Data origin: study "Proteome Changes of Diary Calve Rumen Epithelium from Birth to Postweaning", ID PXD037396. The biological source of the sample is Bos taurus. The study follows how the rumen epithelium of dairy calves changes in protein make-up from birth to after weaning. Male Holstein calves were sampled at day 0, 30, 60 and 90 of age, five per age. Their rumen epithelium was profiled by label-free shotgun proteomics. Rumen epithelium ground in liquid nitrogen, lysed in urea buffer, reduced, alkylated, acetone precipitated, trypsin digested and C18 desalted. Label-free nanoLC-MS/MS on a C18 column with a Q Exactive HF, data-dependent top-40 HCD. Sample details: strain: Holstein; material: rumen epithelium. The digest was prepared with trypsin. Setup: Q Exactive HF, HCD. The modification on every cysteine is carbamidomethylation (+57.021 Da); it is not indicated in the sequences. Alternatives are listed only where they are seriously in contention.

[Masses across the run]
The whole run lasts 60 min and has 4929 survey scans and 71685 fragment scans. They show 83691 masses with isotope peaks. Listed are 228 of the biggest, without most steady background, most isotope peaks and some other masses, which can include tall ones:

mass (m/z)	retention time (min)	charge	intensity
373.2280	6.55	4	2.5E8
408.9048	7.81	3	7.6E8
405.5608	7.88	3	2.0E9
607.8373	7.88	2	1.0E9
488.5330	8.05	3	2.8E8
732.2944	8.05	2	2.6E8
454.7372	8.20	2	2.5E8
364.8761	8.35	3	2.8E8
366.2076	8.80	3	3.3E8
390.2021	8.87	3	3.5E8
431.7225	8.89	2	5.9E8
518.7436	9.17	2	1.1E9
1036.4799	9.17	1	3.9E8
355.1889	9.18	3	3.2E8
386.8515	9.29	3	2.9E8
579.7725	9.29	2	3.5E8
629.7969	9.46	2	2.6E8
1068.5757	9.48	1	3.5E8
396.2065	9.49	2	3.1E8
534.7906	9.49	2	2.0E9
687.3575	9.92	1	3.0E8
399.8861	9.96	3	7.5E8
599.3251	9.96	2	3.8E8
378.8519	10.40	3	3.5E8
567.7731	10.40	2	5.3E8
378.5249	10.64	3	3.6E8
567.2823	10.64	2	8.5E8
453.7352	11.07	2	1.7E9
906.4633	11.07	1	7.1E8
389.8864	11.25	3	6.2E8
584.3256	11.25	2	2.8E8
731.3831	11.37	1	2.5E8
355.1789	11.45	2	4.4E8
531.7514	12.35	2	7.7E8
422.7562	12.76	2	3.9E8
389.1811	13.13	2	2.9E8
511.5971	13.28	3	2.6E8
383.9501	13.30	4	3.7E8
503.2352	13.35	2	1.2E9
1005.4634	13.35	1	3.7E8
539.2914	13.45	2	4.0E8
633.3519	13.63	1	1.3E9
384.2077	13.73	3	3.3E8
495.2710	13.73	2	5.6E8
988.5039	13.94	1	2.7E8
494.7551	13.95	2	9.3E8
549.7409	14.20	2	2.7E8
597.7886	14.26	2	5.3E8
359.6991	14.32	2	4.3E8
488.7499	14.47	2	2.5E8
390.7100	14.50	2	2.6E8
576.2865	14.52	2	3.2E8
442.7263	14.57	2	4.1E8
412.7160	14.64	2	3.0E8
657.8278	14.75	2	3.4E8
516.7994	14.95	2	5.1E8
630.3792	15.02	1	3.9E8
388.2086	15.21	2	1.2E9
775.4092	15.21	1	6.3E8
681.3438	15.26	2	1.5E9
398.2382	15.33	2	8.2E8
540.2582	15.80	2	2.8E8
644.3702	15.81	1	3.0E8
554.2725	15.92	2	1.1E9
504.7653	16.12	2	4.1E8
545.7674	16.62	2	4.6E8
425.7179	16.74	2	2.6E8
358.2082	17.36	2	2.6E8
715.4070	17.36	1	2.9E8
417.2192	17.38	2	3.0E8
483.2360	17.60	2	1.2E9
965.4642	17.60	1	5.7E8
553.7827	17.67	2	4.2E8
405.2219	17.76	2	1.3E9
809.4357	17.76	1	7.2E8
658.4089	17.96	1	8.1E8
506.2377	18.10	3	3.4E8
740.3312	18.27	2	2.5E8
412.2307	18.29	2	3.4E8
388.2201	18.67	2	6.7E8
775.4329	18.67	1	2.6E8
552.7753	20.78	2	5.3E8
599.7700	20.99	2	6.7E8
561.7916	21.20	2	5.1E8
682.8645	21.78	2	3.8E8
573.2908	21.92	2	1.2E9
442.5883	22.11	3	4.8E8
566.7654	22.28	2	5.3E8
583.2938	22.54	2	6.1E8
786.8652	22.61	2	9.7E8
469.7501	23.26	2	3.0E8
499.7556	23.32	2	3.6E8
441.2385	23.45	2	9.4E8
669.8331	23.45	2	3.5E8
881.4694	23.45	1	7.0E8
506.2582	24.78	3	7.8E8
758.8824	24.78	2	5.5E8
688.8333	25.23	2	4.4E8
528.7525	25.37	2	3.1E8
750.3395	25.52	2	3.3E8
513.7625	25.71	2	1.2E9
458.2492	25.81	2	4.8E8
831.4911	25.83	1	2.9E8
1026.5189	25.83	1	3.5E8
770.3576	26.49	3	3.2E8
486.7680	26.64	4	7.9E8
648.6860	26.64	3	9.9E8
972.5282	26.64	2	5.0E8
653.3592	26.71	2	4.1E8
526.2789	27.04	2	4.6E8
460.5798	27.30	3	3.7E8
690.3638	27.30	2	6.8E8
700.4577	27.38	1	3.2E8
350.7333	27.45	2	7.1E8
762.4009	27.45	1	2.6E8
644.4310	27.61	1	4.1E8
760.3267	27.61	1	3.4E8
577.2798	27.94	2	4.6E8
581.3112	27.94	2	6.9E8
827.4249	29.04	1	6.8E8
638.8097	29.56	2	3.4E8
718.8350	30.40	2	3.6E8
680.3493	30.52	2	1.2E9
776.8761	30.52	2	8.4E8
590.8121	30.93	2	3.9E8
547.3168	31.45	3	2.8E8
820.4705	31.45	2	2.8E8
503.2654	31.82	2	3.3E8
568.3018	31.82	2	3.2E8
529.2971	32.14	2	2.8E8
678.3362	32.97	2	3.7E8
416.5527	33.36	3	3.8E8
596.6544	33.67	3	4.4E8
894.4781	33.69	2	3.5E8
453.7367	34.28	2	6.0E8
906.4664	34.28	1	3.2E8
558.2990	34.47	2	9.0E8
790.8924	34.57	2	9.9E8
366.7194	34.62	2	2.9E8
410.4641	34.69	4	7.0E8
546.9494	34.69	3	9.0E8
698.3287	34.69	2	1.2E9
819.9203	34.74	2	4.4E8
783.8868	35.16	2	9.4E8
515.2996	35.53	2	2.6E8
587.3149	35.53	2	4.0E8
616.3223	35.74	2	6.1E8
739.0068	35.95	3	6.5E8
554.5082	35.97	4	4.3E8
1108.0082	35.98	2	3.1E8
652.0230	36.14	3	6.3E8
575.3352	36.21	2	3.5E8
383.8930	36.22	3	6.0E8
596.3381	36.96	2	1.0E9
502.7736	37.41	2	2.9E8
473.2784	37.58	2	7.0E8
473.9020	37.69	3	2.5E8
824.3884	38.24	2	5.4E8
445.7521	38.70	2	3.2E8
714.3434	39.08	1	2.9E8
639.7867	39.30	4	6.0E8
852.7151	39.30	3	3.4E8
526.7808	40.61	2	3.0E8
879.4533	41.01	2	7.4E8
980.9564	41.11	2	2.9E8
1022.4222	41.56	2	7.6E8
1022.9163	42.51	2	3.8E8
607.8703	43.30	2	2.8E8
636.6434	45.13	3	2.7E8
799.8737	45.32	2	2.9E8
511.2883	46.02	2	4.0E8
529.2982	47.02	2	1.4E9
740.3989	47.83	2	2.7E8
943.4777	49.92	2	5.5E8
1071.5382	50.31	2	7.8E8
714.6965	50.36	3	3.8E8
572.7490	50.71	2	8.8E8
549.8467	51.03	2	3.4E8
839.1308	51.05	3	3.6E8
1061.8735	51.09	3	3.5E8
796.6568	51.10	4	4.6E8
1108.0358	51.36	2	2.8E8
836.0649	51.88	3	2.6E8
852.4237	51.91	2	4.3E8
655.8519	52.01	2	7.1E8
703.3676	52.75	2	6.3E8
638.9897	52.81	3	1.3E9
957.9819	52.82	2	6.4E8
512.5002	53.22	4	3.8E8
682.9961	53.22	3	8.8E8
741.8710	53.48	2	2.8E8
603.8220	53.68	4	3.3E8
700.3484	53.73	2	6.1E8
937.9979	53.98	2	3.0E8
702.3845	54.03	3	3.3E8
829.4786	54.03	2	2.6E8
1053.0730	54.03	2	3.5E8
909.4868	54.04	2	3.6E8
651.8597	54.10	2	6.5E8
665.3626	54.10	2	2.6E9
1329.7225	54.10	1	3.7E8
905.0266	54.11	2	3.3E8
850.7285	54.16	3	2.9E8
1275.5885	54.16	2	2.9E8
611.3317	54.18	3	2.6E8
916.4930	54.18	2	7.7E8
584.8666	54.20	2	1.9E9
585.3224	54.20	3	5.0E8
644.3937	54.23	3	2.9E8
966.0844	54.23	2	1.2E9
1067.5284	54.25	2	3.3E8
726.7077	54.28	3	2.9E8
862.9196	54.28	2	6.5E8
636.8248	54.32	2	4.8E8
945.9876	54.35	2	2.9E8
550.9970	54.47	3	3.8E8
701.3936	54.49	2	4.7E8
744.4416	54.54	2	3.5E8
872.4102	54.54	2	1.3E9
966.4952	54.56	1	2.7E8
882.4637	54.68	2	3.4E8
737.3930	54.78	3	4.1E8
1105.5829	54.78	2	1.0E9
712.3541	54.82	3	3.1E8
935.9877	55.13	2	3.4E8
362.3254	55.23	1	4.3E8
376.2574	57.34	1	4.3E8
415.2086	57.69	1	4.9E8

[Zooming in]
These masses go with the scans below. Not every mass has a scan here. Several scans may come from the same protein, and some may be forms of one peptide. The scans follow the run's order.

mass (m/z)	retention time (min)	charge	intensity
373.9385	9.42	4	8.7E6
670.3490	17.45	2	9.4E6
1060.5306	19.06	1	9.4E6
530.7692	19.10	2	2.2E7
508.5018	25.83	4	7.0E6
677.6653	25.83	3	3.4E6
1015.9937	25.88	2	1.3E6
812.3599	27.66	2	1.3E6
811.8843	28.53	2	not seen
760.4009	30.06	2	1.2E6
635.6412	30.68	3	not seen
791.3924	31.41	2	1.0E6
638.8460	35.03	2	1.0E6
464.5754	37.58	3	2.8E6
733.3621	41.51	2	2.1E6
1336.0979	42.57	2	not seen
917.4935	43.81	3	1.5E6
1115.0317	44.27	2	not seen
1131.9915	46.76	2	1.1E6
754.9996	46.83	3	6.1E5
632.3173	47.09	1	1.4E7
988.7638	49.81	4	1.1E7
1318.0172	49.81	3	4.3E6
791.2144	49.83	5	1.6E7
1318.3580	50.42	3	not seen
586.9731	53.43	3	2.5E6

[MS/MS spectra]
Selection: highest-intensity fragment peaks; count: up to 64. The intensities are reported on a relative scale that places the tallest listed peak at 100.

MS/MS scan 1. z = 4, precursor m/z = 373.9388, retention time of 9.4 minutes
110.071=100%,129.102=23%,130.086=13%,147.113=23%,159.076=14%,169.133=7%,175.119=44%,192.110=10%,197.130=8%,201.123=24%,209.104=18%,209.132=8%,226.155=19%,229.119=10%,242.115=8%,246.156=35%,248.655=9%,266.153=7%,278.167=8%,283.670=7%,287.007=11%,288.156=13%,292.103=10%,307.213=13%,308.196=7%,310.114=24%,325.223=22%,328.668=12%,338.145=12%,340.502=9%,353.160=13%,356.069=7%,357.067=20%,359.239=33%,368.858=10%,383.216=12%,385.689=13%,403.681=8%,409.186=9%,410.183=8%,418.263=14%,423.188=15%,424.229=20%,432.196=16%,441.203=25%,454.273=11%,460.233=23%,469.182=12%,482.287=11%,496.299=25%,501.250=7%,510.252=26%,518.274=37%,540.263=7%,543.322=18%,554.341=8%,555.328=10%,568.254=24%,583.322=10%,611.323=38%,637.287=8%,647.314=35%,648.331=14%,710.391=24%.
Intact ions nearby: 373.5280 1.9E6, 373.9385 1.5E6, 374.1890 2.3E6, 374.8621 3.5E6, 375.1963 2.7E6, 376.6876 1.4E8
Identified fragments: 110.071 Imm-H, 175.119 y(1), 226.155 b(2), 246.156 y(2), 248.655 y(4)^2, 307.213 b(3)-H2O, 308.196 b(3)-NH3, 325.223 b(3), 328.668 y(5)^2, 359.239 y(3), 385.689 y(6)^2, 432.196 y(7)-H2O^2, 441.203 y(7)^2, 496.299 y(4)
Sequences that fit:
1) KPVTDAE(-h2o)NCHLAR | 0.50
2) KPVT(-h2o)DAENCHLAR | 0.20
3) KPVTD(-h2o)AENCHLAR | 0.15

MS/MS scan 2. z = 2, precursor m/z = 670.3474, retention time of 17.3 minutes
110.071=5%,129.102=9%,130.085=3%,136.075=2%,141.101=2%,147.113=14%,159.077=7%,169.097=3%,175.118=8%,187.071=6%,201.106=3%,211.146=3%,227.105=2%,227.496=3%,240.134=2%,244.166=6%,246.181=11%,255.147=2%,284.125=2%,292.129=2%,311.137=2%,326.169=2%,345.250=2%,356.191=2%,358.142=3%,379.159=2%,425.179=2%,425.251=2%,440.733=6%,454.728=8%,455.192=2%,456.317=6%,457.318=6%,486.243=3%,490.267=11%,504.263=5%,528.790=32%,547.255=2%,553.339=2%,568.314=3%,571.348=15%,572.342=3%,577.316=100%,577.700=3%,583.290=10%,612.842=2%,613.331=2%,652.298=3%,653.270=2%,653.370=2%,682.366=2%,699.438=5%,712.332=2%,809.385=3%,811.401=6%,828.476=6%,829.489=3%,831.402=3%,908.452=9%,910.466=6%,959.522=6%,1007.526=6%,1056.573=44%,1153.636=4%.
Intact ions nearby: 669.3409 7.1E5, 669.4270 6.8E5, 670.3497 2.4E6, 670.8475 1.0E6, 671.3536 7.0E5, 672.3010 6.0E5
Identified fragments: 129.102 y(1)-H2O, 130.085 y(1)-NH3, 141.101 internal AP-CO, 147.113 y(1), 159.077 a(2), 169.097 internal AP, 187.071 b(2), 227.105 internal PE, 246.181 y(2), 284.125 b(3), 326.169 internal PEV, 345.250 y(3), 358.142 internal PME, 528.790 y(9)^2, 553.339 y(5)-H2O, 568.314 y(10)-H2O^2, 571.348 y(5), 577.316 y(10)^2, 583.290 internal PPMEK, 612.842 y(11)^2, 699.438 y(6), 712.332 internal PMEKPE, 828.476 y(7), 959.522 y(8), 1056.573 y(9), 1153.636 y(10)
Sequences that fit:
1) DAPPMEKPEVVK | 0.99

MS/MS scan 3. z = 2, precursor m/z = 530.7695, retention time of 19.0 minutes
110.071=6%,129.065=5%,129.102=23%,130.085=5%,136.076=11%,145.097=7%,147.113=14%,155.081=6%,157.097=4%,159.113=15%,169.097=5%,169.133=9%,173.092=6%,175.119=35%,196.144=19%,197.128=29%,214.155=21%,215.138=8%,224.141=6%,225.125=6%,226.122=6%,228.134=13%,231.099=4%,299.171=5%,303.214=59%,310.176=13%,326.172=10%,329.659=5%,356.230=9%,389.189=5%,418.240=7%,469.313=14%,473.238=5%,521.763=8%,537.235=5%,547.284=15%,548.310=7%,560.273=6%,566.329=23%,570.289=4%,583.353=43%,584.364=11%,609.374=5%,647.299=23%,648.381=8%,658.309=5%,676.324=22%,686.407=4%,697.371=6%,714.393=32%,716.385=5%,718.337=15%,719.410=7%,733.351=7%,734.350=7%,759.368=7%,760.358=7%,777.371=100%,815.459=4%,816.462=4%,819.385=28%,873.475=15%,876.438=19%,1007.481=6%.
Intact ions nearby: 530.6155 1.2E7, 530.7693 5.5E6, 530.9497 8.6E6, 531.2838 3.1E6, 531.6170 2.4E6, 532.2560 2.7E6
Identified fragments: 129.102 y(1)-H2O, 130.085 y(1)-NH3, 136.076 Imm-Y, 147.113 y(1), 214.155 a(2), 224.141 b(2)-H2O, 225.125 b(2)-NH3, 310.176 y(2), 326.172 b(3)-NH3, 473.238 y(3), 521.763 precursor-H2O^2, 560.273 y(4), 570.289 b(6)-H2O, 647.299 y(5), 718.337 y(6), 733.351 b(7)-H2O, 819.385 y(7)
Sequences that fit:
1) QITASSYYK | 0.99
Likely co-fragmented peptide: KGVAINMVTEEDKR, charge 3, m/z 530.62; its peaks: 175.119 y(1), 303.214 y(2), 356.230 b(4), 418.240 y(3), 469.313 b(5), 547.284 y(4), 583.353 b(6), 676.324 y(5), 714.393 b(7), 777.371 y(6), 876.438 y(7), 1007.481 y(8)

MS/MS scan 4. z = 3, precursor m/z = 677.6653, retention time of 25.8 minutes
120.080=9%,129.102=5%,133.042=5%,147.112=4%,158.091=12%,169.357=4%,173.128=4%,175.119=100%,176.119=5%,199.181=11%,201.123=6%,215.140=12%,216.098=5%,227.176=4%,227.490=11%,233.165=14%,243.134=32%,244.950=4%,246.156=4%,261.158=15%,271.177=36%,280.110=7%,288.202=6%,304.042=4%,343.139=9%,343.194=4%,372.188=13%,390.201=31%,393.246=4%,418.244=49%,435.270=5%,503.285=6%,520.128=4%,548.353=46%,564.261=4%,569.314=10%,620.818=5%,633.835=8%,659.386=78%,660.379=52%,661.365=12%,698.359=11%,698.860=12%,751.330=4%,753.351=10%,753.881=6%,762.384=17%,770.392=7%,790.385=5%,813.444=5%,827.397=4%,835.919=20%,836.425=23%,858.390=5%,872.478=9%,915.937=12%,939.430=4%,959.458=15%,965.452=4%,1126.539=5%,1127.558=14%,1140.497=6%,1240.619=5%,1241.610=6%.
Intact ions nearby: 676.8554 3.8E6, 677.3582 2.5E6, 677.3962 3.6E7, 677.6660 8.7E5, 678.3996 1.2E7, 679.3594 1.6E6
Identified fragments: 120.080 Imm-F, 133.042 Imm-C(cam), 158.091 y(1)-NH3, 173.128 a(2), 175.119 y(1), 201.123 b(2), 271.177 y(2)-NH3, 288.202 y(2), 343.139 b(3)-H2O, 569.314 y(9)^2, 633.835 y(10)^2, 698.359 y(11)^2, 698.860 y(11)^2+i, 753.881 y(12)-NH3^2, 762.384 y(12)^2, 813.444 y(6), 827.397 y(13)-NH3^2, 835.919 y(13)^2, 836.425 y(13)^2+i, 915.937 y(14)^2, 959.458 y(15)^2
Sequences that fit:
1) LSCFQEEAPRPHYQLR | 0.99

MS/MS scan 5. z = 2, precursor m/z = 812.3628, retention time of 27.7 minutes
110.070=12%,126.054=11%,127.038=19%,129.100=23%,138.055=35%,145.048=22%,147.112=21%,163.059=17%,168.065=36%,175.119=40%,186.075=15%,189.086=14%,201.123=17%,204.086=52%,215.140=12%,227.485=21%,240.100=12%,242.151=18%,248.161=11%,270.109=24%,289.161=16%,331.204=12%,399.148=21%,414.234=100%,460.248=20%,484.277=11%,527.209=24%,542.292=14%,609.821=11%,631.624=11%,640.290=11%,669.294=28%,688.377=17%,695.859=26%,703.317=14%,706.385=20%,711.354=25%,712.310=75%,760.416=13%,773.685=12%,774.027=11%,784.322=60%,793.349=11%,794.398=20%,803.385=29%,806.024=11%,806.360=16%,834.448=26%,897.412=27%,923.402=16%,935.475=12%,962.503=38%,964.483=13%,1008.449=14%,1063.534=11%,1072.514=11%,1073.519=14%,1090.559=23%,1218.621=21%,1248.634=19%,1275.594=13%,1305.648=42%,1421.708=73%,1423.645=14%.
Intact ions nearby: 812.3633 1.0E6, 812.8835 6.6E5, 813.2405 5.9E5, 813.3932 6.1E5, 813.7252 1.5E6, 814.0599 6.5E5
Identified fragments: 129.100 y(1)-H2O, 147.112 y(1), 201.123 b(2), 248.161 y(2), 669.294 y(5), 712.310 y(12)^2, 784.322 y(6), 897.412 y(7), 1008.449 y(8)-NH3
Sequences that fit:
1) LSPGDEQIN(deam)CFNTK | 0.75

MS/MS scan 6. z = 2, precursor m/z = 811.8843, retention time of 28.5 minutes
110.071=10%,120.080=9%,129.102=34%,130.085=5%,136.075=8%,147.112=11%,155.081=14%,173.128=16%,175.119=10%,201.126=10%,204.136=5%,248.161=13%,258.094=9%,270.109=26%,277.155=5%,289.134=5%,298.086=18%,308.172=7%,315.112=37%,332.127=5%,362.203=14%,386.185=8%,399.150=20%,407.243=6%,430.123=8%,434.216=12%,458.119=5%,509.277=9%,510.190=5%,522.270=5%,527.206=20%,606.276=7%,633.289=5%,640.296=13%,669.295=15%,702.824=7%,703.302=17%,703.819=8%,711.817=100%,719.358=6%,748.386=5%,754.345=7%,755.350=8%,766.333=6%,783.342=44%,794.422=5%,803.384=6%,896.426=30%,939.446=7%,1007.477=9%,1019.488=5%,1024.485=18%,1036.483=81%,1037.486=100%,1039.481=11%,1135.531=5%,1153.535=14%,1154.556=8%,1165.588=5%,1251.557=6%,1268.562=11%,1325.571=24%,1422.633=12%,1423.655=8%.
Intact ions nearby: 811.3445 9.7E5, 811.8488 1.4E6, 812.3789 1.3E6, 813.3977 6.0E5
Identified fragments: 120.080 Imm-F, 129.102 y(1)-H2O, 130.085 y(1)-NH3, 147.112 y(1), 155.081 internal PG, 173.128 a(2), 201.126 b(2), 248.161 y(2), 270.109 internal PGD, 362.203 y(3), 399.150 internal PGDE, 509.277 y(4), 527.206 internal PGDEQ, 640.296 internal PGDEQI, 669.295 y(5), 702.824 y(12)-H2O^2, 703.302 y(12)-NH3^2, 711.817 y(12)^2, 755.350 y(13)^2, 766.333 y(6)-NH3, 783.342 y(6), 896.426 y(7), 1007.477 y(8)-NH3, 1024.485 y(8), 1135.531 y(9)-H2O, 1153.535 y(9), 1268.562 y(10), 1325.571 y(11), 1422.633 y(12)
Sequences that fit:
1) LSPGDEQINCFNTK | 0.90

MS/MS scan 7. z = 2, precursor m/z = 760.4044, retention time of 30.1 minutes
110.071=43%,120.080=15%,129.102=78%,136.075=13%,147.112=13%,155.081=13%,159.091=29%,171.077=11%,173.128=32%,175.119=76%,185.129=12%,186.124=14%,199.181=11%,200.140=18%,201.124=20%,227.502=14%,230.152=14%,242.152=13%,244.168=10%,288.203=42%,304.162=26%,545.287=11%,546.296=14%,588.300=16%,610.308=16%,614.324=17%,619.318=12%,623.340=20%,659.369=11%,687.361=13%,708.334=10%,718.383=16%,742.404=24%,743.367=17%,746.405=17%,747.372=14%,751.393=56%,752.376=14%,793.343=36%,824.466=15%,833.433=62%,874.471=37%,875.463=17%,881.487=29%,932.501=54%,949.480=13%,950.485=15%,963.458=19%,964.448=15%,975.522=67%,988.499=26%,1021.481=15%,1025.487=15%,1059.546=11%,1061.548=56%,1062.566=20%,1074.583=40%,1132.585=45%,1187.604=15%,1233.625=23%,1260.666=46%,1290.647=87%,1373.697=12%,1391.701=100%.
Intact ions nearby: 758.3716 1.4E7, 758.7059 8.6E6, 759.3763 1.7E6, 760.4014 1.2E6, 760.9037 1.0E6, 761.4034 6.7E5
Identified fragments: 159.091 Imm-W, 175.119 y(1), 545.287 b(4), 619.318 y(6), 687.361 y(13)-H2O^2, 718.383 y(7), 751.393 precursor-H2O^2, 874.471 y(9), 975.522 y(10), 1074.583 y(11), 1187.604 b(11), 1260.666 y(12), 1373.697 y(13)-H2O, 1391.701 y(13)
Sequences that fit:
1) KMWVTGVVTQGASR | 0.99

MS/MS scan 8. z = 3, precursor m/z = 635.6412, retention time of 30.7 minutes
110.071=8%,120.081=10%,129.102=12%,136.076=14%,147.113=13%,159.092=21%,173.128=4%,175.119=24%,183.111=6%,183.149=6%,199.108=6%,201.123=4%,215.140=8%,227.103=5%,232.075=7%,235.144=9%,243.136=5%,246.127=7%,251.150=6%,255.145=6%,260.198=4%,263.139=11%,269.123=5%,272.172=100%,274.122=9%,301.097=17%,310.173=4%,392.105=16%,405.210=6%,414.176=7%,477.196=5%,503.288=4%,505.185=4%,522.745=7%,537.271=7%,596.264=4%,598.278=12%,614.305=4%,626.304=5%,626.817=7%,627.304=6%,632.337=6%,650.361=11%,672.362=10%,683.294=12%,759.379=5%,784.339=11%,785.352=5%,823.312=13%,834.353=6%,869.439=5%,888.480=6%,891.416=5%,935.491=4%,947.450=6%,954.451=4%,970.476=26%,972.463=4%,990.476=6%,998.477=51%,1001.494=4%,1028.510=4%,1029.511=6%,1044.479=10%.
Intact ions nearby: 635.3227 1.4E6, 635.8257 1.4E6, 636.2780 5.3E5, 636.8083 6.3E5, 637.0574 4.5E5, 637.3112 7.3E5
Identified fragments: 110.071 Imm-H, 129.102 y(1)-H2O, 136.076 Imm-Y, 147.113 y(1), 159.092 Imm-W, 251.150 b(2), 477.196 y(8)-NH3^2, 537.271 b(5), 596.264 y(5), 632.337 b(6)-H2O, 650.361 b(6), 683.294 y(6), 784.339 y(7), 935.491 b(9)
Sequences that fit:
1) LHQTGIVN(deam)AWTSGNYDK | 0.90

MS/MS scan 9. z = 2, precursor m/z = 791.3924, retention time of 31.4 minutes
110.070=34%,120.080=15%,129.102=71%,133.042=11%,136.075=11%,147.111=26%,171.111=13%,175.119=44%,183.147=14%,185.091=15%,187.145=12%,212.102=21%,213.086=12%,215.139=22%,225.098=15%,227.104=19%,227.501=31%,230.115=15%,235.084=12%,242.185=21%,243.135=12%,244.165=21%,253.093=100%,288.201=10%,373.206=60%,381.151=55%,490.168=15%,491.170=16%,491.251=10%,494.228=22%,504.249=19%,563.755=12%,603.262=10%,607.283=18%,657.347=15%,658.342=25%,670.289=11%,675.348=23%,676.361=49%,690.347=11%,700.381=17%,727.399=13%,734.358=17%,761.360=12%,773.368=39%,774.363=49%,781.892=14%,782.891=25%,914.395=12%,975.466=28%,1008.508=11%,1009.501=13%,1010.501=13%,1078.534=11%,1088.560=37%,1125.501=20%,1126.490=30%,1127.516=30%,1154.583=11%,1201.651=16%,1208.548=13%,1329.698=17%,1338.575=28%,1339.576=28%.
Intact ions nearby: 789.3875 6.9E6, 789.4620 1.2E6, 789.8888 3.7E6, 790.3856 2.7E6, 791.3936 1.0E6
Identified fragments: 110.070 Imm-H, 129.102 y(1)-H2O, 147.111 y(1), 225.098 a(2), 235.084 b(2)-H2O, 253.093 b(2), 373.206 y(3), 381.151 b(3), 494.228 b(4), 504.249 y(4), 690.347 b(6)-H2O, 761.360 y(6), 782.891 precursor-NH3^2, 975.466 y(8), 1078.534 b(9), 1088.560 y(9), 1201.651 y(10), 1329.698 y(11)
Sequences that fit:
1) DHQIITIQEMPEK | 0.90

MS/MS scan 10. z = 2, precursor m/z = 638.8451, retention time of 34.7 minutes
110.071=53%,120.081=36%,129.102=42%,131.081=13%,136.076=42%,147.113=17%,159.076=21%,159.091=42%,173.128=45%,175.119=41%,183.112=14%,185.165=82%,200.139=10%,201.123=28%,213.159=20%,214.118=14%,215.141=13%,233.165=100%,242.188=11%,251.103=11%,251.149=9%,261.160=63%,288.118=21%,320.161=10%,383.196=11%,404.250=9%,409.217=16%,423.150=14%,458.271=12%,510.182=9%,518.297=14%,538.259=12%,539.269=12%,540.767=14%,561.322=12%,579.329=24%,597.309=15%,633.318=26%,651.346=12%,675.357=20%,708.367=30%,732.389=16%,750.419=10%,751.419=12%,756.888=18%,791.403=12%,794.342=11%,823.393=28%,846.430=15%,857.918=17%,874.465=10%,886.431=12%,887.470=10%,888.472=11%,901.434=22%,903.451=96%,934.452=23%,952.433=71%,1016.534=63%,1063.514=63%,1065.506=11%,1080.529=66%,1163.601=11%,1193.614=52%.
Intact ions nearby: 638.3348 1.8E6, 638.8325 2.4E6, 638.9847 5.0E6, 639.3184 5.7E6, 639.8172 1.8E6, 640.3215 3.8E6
Identified fragments: 120.081 Imm-F, 129.102 y(1)-H2O, 147.113 y(1), 233.165 a(2), 261.160 b(2), 404.250 y(4), 518.297 y(5), 633.318 y(6), 732.389 y(7), 846.430 y(8), 886.431 y(9)-NH3, 903.451 y(9), 1016.534 y(10), 1163.601 y(11)
Sequences that fit:
1) IFIGNVN(deam)NSGLK | 0.95
2) IFIGNVNN(deam)SGLK | 0.05

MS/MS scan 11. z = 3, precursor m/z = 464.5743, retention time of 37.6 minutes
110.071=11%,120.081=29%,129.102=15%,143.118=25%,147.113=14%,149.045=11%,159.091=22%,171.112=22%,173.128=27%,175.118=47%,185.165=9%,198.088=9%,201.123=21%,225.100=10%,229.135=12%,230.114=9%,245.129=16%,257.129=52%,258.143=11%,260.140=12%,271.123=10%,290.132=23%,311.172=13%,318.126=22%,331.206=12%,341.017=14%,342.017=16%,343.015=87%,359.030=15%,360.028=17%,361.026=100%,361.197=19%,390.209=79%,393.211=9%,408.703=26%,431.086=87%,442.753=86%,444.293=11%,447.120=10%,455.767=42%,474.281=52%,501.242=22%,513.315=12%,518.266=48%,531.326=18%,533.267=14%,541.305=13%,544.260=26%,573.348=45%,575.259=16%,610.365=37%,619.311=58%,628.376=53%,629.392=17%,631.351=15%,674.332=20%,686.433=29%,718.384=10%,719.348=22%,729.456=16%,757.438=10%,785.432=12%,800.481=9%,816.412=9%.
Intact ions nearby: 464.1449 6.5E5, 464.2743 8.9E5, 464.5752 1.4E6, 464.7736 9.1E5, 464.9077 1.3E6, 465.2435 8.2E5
Compared with scan 7, the neutral mass is about 128.09 Da lighter. Recurring here: scan 7's y(1), y(6) and y(7).
Identified fragments: 159.091 Imm-W, 175.118 y(1), 258.143 internal VTG, 290.132 a(2), 318.126 b(2), 390.209 y(4), 501.242 y(5)-NH3, 518.266 y(5), 575.259 b(5), 619.311 y(6), 674.332 b(6), 718.384 y(7)
Sequences that fit:
1) MWVTGVVTQGASR | 0.99

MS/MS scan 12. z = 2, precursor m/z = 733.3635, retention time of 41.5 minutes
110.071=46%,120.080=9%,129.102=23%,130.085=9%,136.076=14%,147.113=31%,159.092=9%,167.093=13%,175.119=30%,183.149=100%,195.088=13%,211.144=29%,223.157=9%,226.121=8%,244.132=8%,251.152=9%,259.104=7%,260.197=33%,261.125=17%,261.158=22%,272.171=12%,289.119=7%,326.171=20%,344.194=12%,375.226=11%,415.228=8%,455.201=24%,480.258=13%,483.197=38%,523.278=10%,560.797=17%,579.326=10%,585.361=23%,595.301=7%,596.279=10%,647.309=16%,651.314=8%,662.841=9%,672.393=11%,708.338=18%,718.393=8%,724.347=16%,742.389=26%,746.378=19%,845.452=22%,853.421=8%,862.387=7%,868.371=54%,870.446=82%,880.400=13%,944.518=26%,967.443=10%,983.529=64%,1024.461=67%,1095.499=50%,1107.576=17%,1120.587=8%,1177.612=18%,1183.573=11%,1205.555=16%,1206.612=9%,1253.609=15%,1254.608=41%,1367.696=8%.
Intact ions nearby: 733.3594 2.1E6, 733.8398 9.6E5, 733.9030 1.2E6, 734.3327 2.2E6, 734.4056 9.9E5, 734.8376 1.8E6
Identified fragments: 110.071 Imm-H, 120.080 Imm-F, 136.076 Imm-Y, 175.119 y(1), 261.125 a(2), 289.119 b(2), 455.201 a(4), 480.258 y(4), 483.197 b(4), 560.797 y(9)^2, 579.326 y(5), 596.279 b(5), 662.841 y(11)^2, 724.347 b(6), 742.389 y(6), 853.421 y(7)-NH3, 870.446 y(7), 983.529 y(8), 1120.587 y(9), 1177.612 y(10)
Sequences that fit:
1) (+26)-DFGHIQYVAAYR | 0.85

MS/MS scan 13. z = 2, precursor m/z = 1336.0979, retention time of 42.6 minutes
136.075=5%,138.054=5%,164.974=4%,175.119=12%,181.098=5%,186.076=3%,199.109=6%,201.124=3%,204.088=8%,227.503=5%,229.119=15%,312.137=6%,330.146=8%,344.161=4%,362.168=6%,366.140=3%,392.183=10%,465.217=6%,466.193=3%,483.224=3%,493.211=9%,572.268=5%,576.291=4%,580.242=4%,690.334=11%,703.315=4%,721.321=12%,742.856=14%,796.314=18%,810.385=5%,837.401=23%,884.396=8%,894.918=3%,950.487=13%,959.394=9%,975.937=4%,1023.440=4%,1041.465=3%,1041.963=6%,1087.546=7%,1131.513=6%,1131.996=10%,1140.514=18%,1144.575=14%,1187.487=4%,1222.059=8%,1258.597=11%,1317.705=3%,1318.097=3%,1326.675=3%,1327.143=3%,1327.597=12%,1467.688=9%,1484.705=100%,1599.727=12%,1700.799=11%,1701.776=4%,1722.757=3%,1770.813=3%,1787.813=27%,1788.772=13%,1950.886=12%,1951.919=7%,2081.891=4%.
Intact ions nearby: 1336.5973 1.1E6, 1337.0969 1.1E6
Identified fragments: 136.075 Imm-Y, 175.119 y(1), 181.098 internal PT-H2O, 199.109 internal PT, 201.124 a(2), 229.119 b(2), 312.137 internal PTM-H2O, 330.146 internal PTM, 344.161 internal YPT-H2O, 362.168 internal YPT, 392.183 b(3), 493.211 internal YPTM, 572.268 b(5)-H2O, 576.291 y(4), 580.242 internal PTMYS, 690.334 y(5), 703.315 b(6)-H2O, 721.321 b(6), 742.856 y(12)^2, 837.401 y(6), 884.396 b(7), 950.487 y(7), 975.937 y(16)^2, 1041.465 y(17)^2, 1041.963 y(17)^2+i, 1087.546 y(8), 1131.513 y(19)-H2O^2, 1131.996 y(19)-NH3^2, 1140.514 y(19)^2, 1144.575 y(9), 1187.487 b(10), 1222.059 y(20)^2, 1258.597 y(10), 1327.597 precursor-NH3^2, 1467.688 y(12)-NH3, 1484.705 y(12), 1599.727 y(13), 1700.799 y(14), 1770.813 y(15)-NH3, 1787.813 y(15), 1950.886 y(16), 2081.891 y(17)
Sequences that fit:
1) VEYPTMYSTDPENGHIFNCIQR | 0.99

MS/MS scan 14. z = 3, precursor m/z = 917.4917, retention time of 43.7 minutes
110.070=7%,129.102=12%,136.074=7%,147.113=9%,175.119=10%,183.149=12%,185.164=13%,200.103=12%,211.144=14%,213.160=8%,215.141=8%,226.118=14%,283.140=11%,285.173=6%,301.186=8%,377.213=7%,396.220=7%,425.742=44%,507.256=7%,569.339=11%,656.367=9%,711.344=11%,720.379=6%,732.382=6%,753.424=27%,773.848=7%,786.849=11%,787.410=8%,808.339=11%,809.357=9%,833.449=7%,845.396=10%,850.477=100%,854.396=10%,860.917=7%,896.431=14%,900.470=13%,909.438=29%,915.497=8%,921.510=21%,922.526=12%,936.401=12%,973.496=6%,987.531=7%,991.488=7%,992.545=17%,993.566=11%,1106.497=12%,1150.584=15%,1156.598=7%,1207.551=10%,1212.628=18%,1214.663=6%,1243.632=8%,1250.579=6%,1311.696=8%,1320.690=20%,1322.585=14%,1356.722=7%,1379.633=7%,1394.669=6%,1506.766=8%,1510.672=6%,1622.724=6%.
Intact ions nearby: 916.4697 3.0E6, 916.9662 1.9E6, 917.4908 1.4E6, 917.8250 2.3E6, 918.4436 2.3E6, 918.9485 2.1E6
Identified fragments: 110.070 Imm-H, 136.074 Imm-Y, 175.119 y(1), 183.149 internal PL-CO, 211.144 internal PL, 215.141 a(2), 226.118 internal PQ, 283.140 internal GPQ, 285.173 y(5)^2, 377.213 y(7)^2, 396.220 internal LGPQ, 425.742 y(8)^2, 507.256 b(5)-H2O, 569.339 y(5), 656.367 y(6), 720.379 b(13)^2, 753.424 y(7), 833.449 y(8)-NH3, 850.477 y(8), 921.510 y(9), 973.496 b(9), 992.545 y(10), 1212.628 y(12), 1311.696 b(12)
Sequences that fit:
1) ELGPQPLTHPLQQVGYAAPPSPPLSR | 0.90

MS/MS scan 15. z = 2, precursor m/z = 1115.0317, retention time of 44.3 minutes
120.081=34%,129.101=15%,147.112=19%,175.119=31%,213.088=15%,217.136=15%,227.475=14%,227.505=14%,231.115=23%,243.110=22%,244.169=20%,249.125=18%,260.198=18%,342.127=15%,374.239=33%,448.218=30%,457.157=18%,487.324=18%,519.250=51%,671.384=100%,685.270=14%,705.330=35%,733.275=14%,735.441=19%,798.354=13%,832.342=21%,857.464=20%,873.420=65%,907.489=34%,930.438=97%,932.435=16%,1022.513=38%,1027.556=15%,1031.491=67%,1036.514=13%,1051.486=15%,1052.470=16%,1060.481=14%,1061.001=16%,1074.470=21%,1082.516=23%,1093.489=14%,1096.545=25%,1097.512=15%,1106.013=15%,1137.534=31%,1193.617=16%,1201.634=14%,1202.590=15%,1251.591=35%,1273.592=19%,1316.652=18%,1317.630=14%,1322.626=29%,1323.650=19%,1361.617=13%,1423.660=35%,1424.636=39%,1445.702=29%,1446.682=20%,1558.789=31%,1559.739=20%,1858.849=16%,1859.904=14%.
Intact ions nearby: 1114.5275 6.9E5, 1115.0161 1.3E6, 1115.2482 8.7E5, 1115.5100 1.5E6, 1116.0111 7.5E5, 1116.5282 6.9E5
Identified fragments: 175.119 y(1), 243.110 b(2), 671.384 y(7), 857.464 y(8), 1201.634 y(12), 1316.652 y(13), 1445.702 y(14), 1558.789 y(15)
Sequences that fit:
1) NQQDGQLEDSSGLWPGAGTIR | 0.90

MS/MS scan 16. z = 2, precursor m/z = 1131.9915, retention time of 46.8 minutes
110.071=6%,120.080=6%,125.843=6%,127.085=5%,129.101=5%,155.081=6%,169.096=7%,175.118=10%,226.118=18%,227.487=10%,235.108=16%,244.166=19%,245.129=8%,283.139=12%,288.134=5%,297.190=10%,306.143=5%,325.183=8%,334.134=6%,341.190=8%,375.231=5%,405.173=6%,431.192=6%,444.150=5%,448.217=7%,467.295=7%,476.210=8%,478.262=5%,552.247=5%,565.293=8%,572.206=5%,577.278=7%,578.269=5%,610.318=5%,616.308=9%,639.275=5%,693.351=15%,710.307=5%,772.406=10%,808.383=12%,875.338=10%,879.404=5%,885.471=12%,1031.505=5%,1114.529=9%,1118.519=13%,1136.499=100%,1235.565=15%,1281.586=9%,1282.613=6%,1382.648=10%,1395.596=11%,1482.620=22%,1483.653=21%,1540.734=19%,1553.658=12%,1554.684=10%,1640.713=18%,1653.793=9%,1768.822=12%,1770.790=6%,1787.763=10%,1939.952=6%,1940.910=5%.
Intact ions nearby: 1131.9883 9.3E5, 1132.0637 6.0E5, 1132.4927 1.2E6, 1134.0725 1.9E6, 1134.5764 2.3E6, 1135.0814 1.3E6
Identified fragments: 120.080 Imm-F, 129.101 y(1)-H2O, 244.166 y(2), 288.134 internal FSA-H2O, 306.143 internal FSA, 405.173 internal AAN(deam)F, 444.150 internal PCAD, 448.217 a(5), 476.210 b(5), 478.262 y(4), 565.293 y(5), 572.206 internal PCADQ, 693.351 y(6), 710.307 b(7), 808.383 y(7), 879.404 y(8), 1136.499 y(10), 1235.565 y(11), 1395.596 y(12), 1482.620 y(13), 1553.658 y(14), 1640.713 y(15), 1787.763 y(16)
Sequences that fit:
1) AAAN(deam)FFSASCVPCADQSSFPK | 0.90

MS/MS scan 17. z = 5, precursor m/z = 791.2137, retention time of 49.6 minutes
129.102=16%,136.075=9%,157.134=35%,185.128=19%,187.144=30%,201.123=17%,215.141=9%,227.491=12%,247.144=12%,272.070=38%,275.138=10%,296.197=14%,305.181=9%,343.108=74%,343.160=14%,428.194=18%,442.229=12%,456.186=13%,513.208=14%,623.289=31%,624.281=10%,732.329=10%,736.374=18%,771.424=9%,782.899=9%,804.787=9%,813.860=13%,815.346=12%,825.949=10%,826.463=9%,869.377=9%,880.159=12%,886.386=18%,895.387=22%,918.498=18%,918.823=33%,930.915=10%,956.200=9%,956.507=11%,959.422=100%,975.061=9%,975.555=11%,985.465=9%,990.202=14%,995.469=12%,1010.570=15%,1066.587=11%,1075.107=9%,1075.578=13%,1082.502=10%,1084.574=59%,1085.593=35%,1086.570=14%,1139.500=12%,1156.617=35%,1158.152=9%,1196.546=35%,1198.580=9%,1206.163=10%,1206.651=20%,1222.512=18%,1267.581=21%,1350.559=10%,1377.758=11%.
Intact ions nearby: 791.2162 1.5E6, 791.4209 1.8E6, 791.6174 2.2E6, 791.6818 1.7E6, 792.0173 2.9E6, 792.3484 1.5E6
Identified fragments: 129.102 y(1)-H2O, 136.075 Imm-Y, 157.134 a(2), 185.128 b(2), 296.197 internal PVV, 305.181 y(3), 343.160 internal LDGG, 771.424 y(21)^3, 815.346 b(8), 825.949 y(15)^2, 869.377 b(9)-NH3, 880.159 y(25)^3, 886.386 b(9), 918.498 y(26)^3, 956.200 y(27)^3, 975.061 y(18)^2, 975.555 y(18)^2+i, 985.465 b(10), 1010.570 y(19)^2, 1066.587 y(10)-H2O, 1075.107 y(20)^2, 1084.574 y(10), 1156.617 y(21)^2, 1206.163 y(22)^2
Sequences that fit:
1) AISNNEADAVTLDGGLVYEAGLKPNNLKPVVAEFHGTK | 0.90
Likely co-fragmented peptide: ISIAGGSCVIGGGYGGR, charge 2, m/z 790.90; its peaks: 201.123 b(2), 623.289 y(7), 736.374 y(8), 995.469 y(10), 1082.502 y(11), 1196.546 y(13), 1267.581 y(14)

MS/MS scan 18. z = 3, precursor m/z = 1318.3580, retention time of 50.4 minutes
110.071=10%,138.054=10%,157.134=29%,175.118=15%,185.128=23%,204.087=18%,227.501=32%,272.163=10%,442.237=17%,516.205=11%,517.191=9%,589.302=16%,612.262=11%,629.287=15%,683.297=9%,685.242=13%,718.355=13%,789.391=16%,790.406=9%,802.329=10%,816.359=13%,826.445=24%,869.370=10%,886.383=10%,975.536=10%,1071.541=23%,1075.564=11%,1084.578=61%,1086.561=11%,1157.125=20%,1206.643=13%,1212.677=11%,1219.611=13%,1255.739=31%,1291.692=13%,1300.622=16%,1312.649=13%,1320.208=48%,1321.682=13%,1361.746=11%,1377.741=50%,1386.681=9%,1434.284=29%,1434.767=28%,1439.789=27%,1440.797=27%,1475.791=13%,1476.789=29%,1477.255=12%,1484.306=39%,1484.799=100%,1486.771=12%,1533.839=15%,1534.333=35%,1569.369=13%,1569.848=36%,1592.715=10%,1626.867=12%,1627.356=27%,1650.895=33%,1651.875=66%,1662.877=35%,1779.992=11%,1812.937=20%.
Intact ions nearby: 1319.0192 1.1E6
Relative to scan 17, the neutral mass is about 1.02 Da heavier. Recurring here: scan 17's b(2), b(9) and y(10). Moved by the same mass, divided by the ion's charge: that scan's y(15)^2 to 826.445, y(21)^2 to 1157.125.
Identified fragments: 110.071 Imm-H, 157.134 a(2), 185.128 b(2), 272.163 b(3), 442.237 y(4), 589.302 y(5), 612.262 b(6)-NH3, 629.287 b(6), 683.297 b(7)-NH3, 718.355 y(6), 789.391 y(7), 826.445 y(15)^2, 869.370 b(9)-NH3, 886.383 b(9), 975.536 y(18)^2, 1075.564 y(20)^2, 1084.578 y(10), 1157.125 y(21)^2, 1206.643 y(22)^2, 1212.677 y(11), 1291.692 y(24)^2, 1312.649 precursor-NH3^3, 1320.208 y(25)^2, 1377.741 y(26)^2, 1434.284 y(27)^2, 1439.789 y(13), 1440.797 y(13)+i, 1475.791 y(28)-H2O^2, 1484.799 y(28)^2, 1534.333 y(29)^2, 1569.848 y(30)^2, 1627.356 y(31)^2, 1651.875 y(15), 1662.877 y(32)^2, 1779.992 y(16)
Sequences that fit:
1) AISNNEADAVTLDGGLVYEAGLKPN(deam)NLKPVVAEFHGTK | 0.65
2) AISNNEADAVTLDGGLVYEAGLKPNN(deam)LKPVVAEFHGTK | 0.20

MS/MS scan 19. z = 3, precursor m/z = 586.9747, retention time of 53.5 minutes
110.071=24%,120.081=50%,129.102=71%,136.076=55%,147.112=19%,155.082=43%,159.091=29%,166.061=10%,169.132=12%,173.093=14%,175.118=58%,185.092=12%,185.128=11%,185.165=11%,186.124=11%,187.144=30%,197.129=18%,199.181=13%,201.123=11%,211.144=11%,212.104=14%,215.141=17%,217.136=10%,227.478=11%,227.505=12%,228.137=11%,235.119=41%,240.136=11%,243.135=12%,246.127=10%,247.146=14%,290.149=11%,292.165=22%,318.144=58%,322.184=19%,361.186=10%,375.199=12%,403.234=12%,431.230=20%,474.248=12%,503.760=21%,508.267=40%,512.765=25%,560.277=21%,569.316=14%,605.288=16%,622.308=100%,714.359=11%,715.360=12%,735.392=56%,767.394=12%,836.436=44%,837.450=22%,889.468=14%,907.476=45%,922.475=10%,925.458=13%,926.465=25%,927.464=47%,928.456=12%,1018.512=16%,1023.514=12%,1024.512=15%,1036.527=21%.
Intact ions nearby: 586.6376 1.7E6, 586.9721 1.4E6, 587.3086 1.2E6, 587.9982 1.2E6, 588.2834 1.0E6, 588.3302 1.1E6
Identified fragments: 120.081 Imm-F, 136.076 Imm-Y, 155.082 internal PG, 159.091 Imm-W, 173.093 internal AT, 175.118 y(1), 243.135 internal LE, 246.127 y(3)-NH3^2, 292.165 b(2), 318.144 internal PGY, 322.184 y(2), 431.230 internal PGYL, 508.267 y(3), 605.288 y(4)-NH3, 622.308 y(4), 735.392 y(5), 836.436 y(6), 889.468 y(7)-H2O, 907.476 y(7), 922.475 b(8), 1018.512 y(8)-H2O, 1023.514 b(9), 1024.512 b(9)+i, 1036.527 y(8)
Sequences that fit:
1) YKPGYLEATLNWFR picked at isotope +1 | 0.90

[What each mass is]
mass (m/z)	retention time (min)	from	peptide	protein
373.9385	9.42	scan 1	KPVTDAE(-h2o)NCHLAR (site uncertain)	TF
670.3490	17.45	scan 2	DAPPMEKPEVVK	RPS15
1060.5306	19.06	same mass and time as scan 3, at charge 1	QITASSYYK	MFGE8
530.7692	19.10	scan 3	QITASSYYK	MFGE8
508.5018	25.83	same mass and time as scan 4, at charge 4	LSCFQEEAPRPHYQLR	ECM1
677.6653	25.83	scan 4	LSCFQEEAPRPHYQLR	ECM1
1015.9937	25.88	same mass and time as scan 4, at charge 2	LSCFQEEAPRPHYQLR	ECM1
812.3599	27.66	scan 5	LSPGDEQIN(deam)CFNTK (uncertain)	ECM1, if the peptide is right
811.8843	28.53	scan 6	LSPGDEQINCFNTK	ECM1
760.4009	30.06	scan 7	KMWVTGVVTQGASR	MFGE8
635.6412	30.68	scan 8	LHQTGIVN(deam)AWTSGNYDK	MFGE8
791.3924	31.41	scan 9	DHQIITIQEMPEK	MCM3
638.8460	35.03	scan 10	IFIGNVN(deam)NSGLK (site uncertain)	MFGE8
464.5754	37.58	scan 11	MWVTGVVTQGASR	MFGE8
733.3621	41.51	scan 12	(+26)-DFGHIQYVAAYR	MFGE8
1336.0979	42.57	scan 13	VEYPTMYSTDPENGHIFNCIQR	MGST3
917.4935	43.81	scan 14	ELGPQPLTHPLQQVGYAAPPSPPLSR	ECM1
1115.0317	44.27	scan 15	NQQDGQLEDSSGLWPGAGTIR	GMPPA
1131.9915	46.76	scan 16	AAAN(deam)FFSASCVPCADQSSFPK	TF
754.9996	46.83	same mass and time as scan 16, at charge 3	AAAN(deam)FFSASCVPCADQSSFPK	TF
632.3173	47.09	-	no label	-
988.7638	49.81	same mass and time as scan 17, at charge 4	AISNNEADAVTLDGGLVYEAGLKPNNLKPVVAEFHGTK	TF
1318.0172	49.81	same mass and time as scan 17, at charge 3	AISNNEADAVTLDGGLVYEAGLKPNNLKPVVAEFHGTK	TF
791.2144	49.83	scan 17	AISNNEADAVTLDGGLVYEAGLKPNNLKPVVAEFHGTK	TF
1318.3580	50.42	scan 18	AISNNEADAVTLDGGLVYEAGLKPN(deam)NLKPVVAEFHGTK (site uncertain)	TF
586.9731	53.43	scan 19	YKPGYLEATLNWFR picked at isotope +1	PPA2

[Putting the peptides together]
- Scans 1, 16, 17 and 18: 3 peptides of Serotransferrin (TF, Q29443). These scans cover residues 69-106, 167-187 and 595-607 of its 704 residues.
- Scans 3, 7, 8, 10, 11 and 12: 6 peptides of Lactadherin (MFGE8, Q95114). These scans cover residues 147-163, 174-187, 221-232, 285-293 and 349-360 of its 427 residues.
- Scans 4, 6 and 14: 3 peptides of Extracellular matrix protein 1 (ECM1, A0ABI0P3X9). These scans cover residues 32-57, 301-316 and 523-536 of its 574 residues. Scan 5 may belong here too.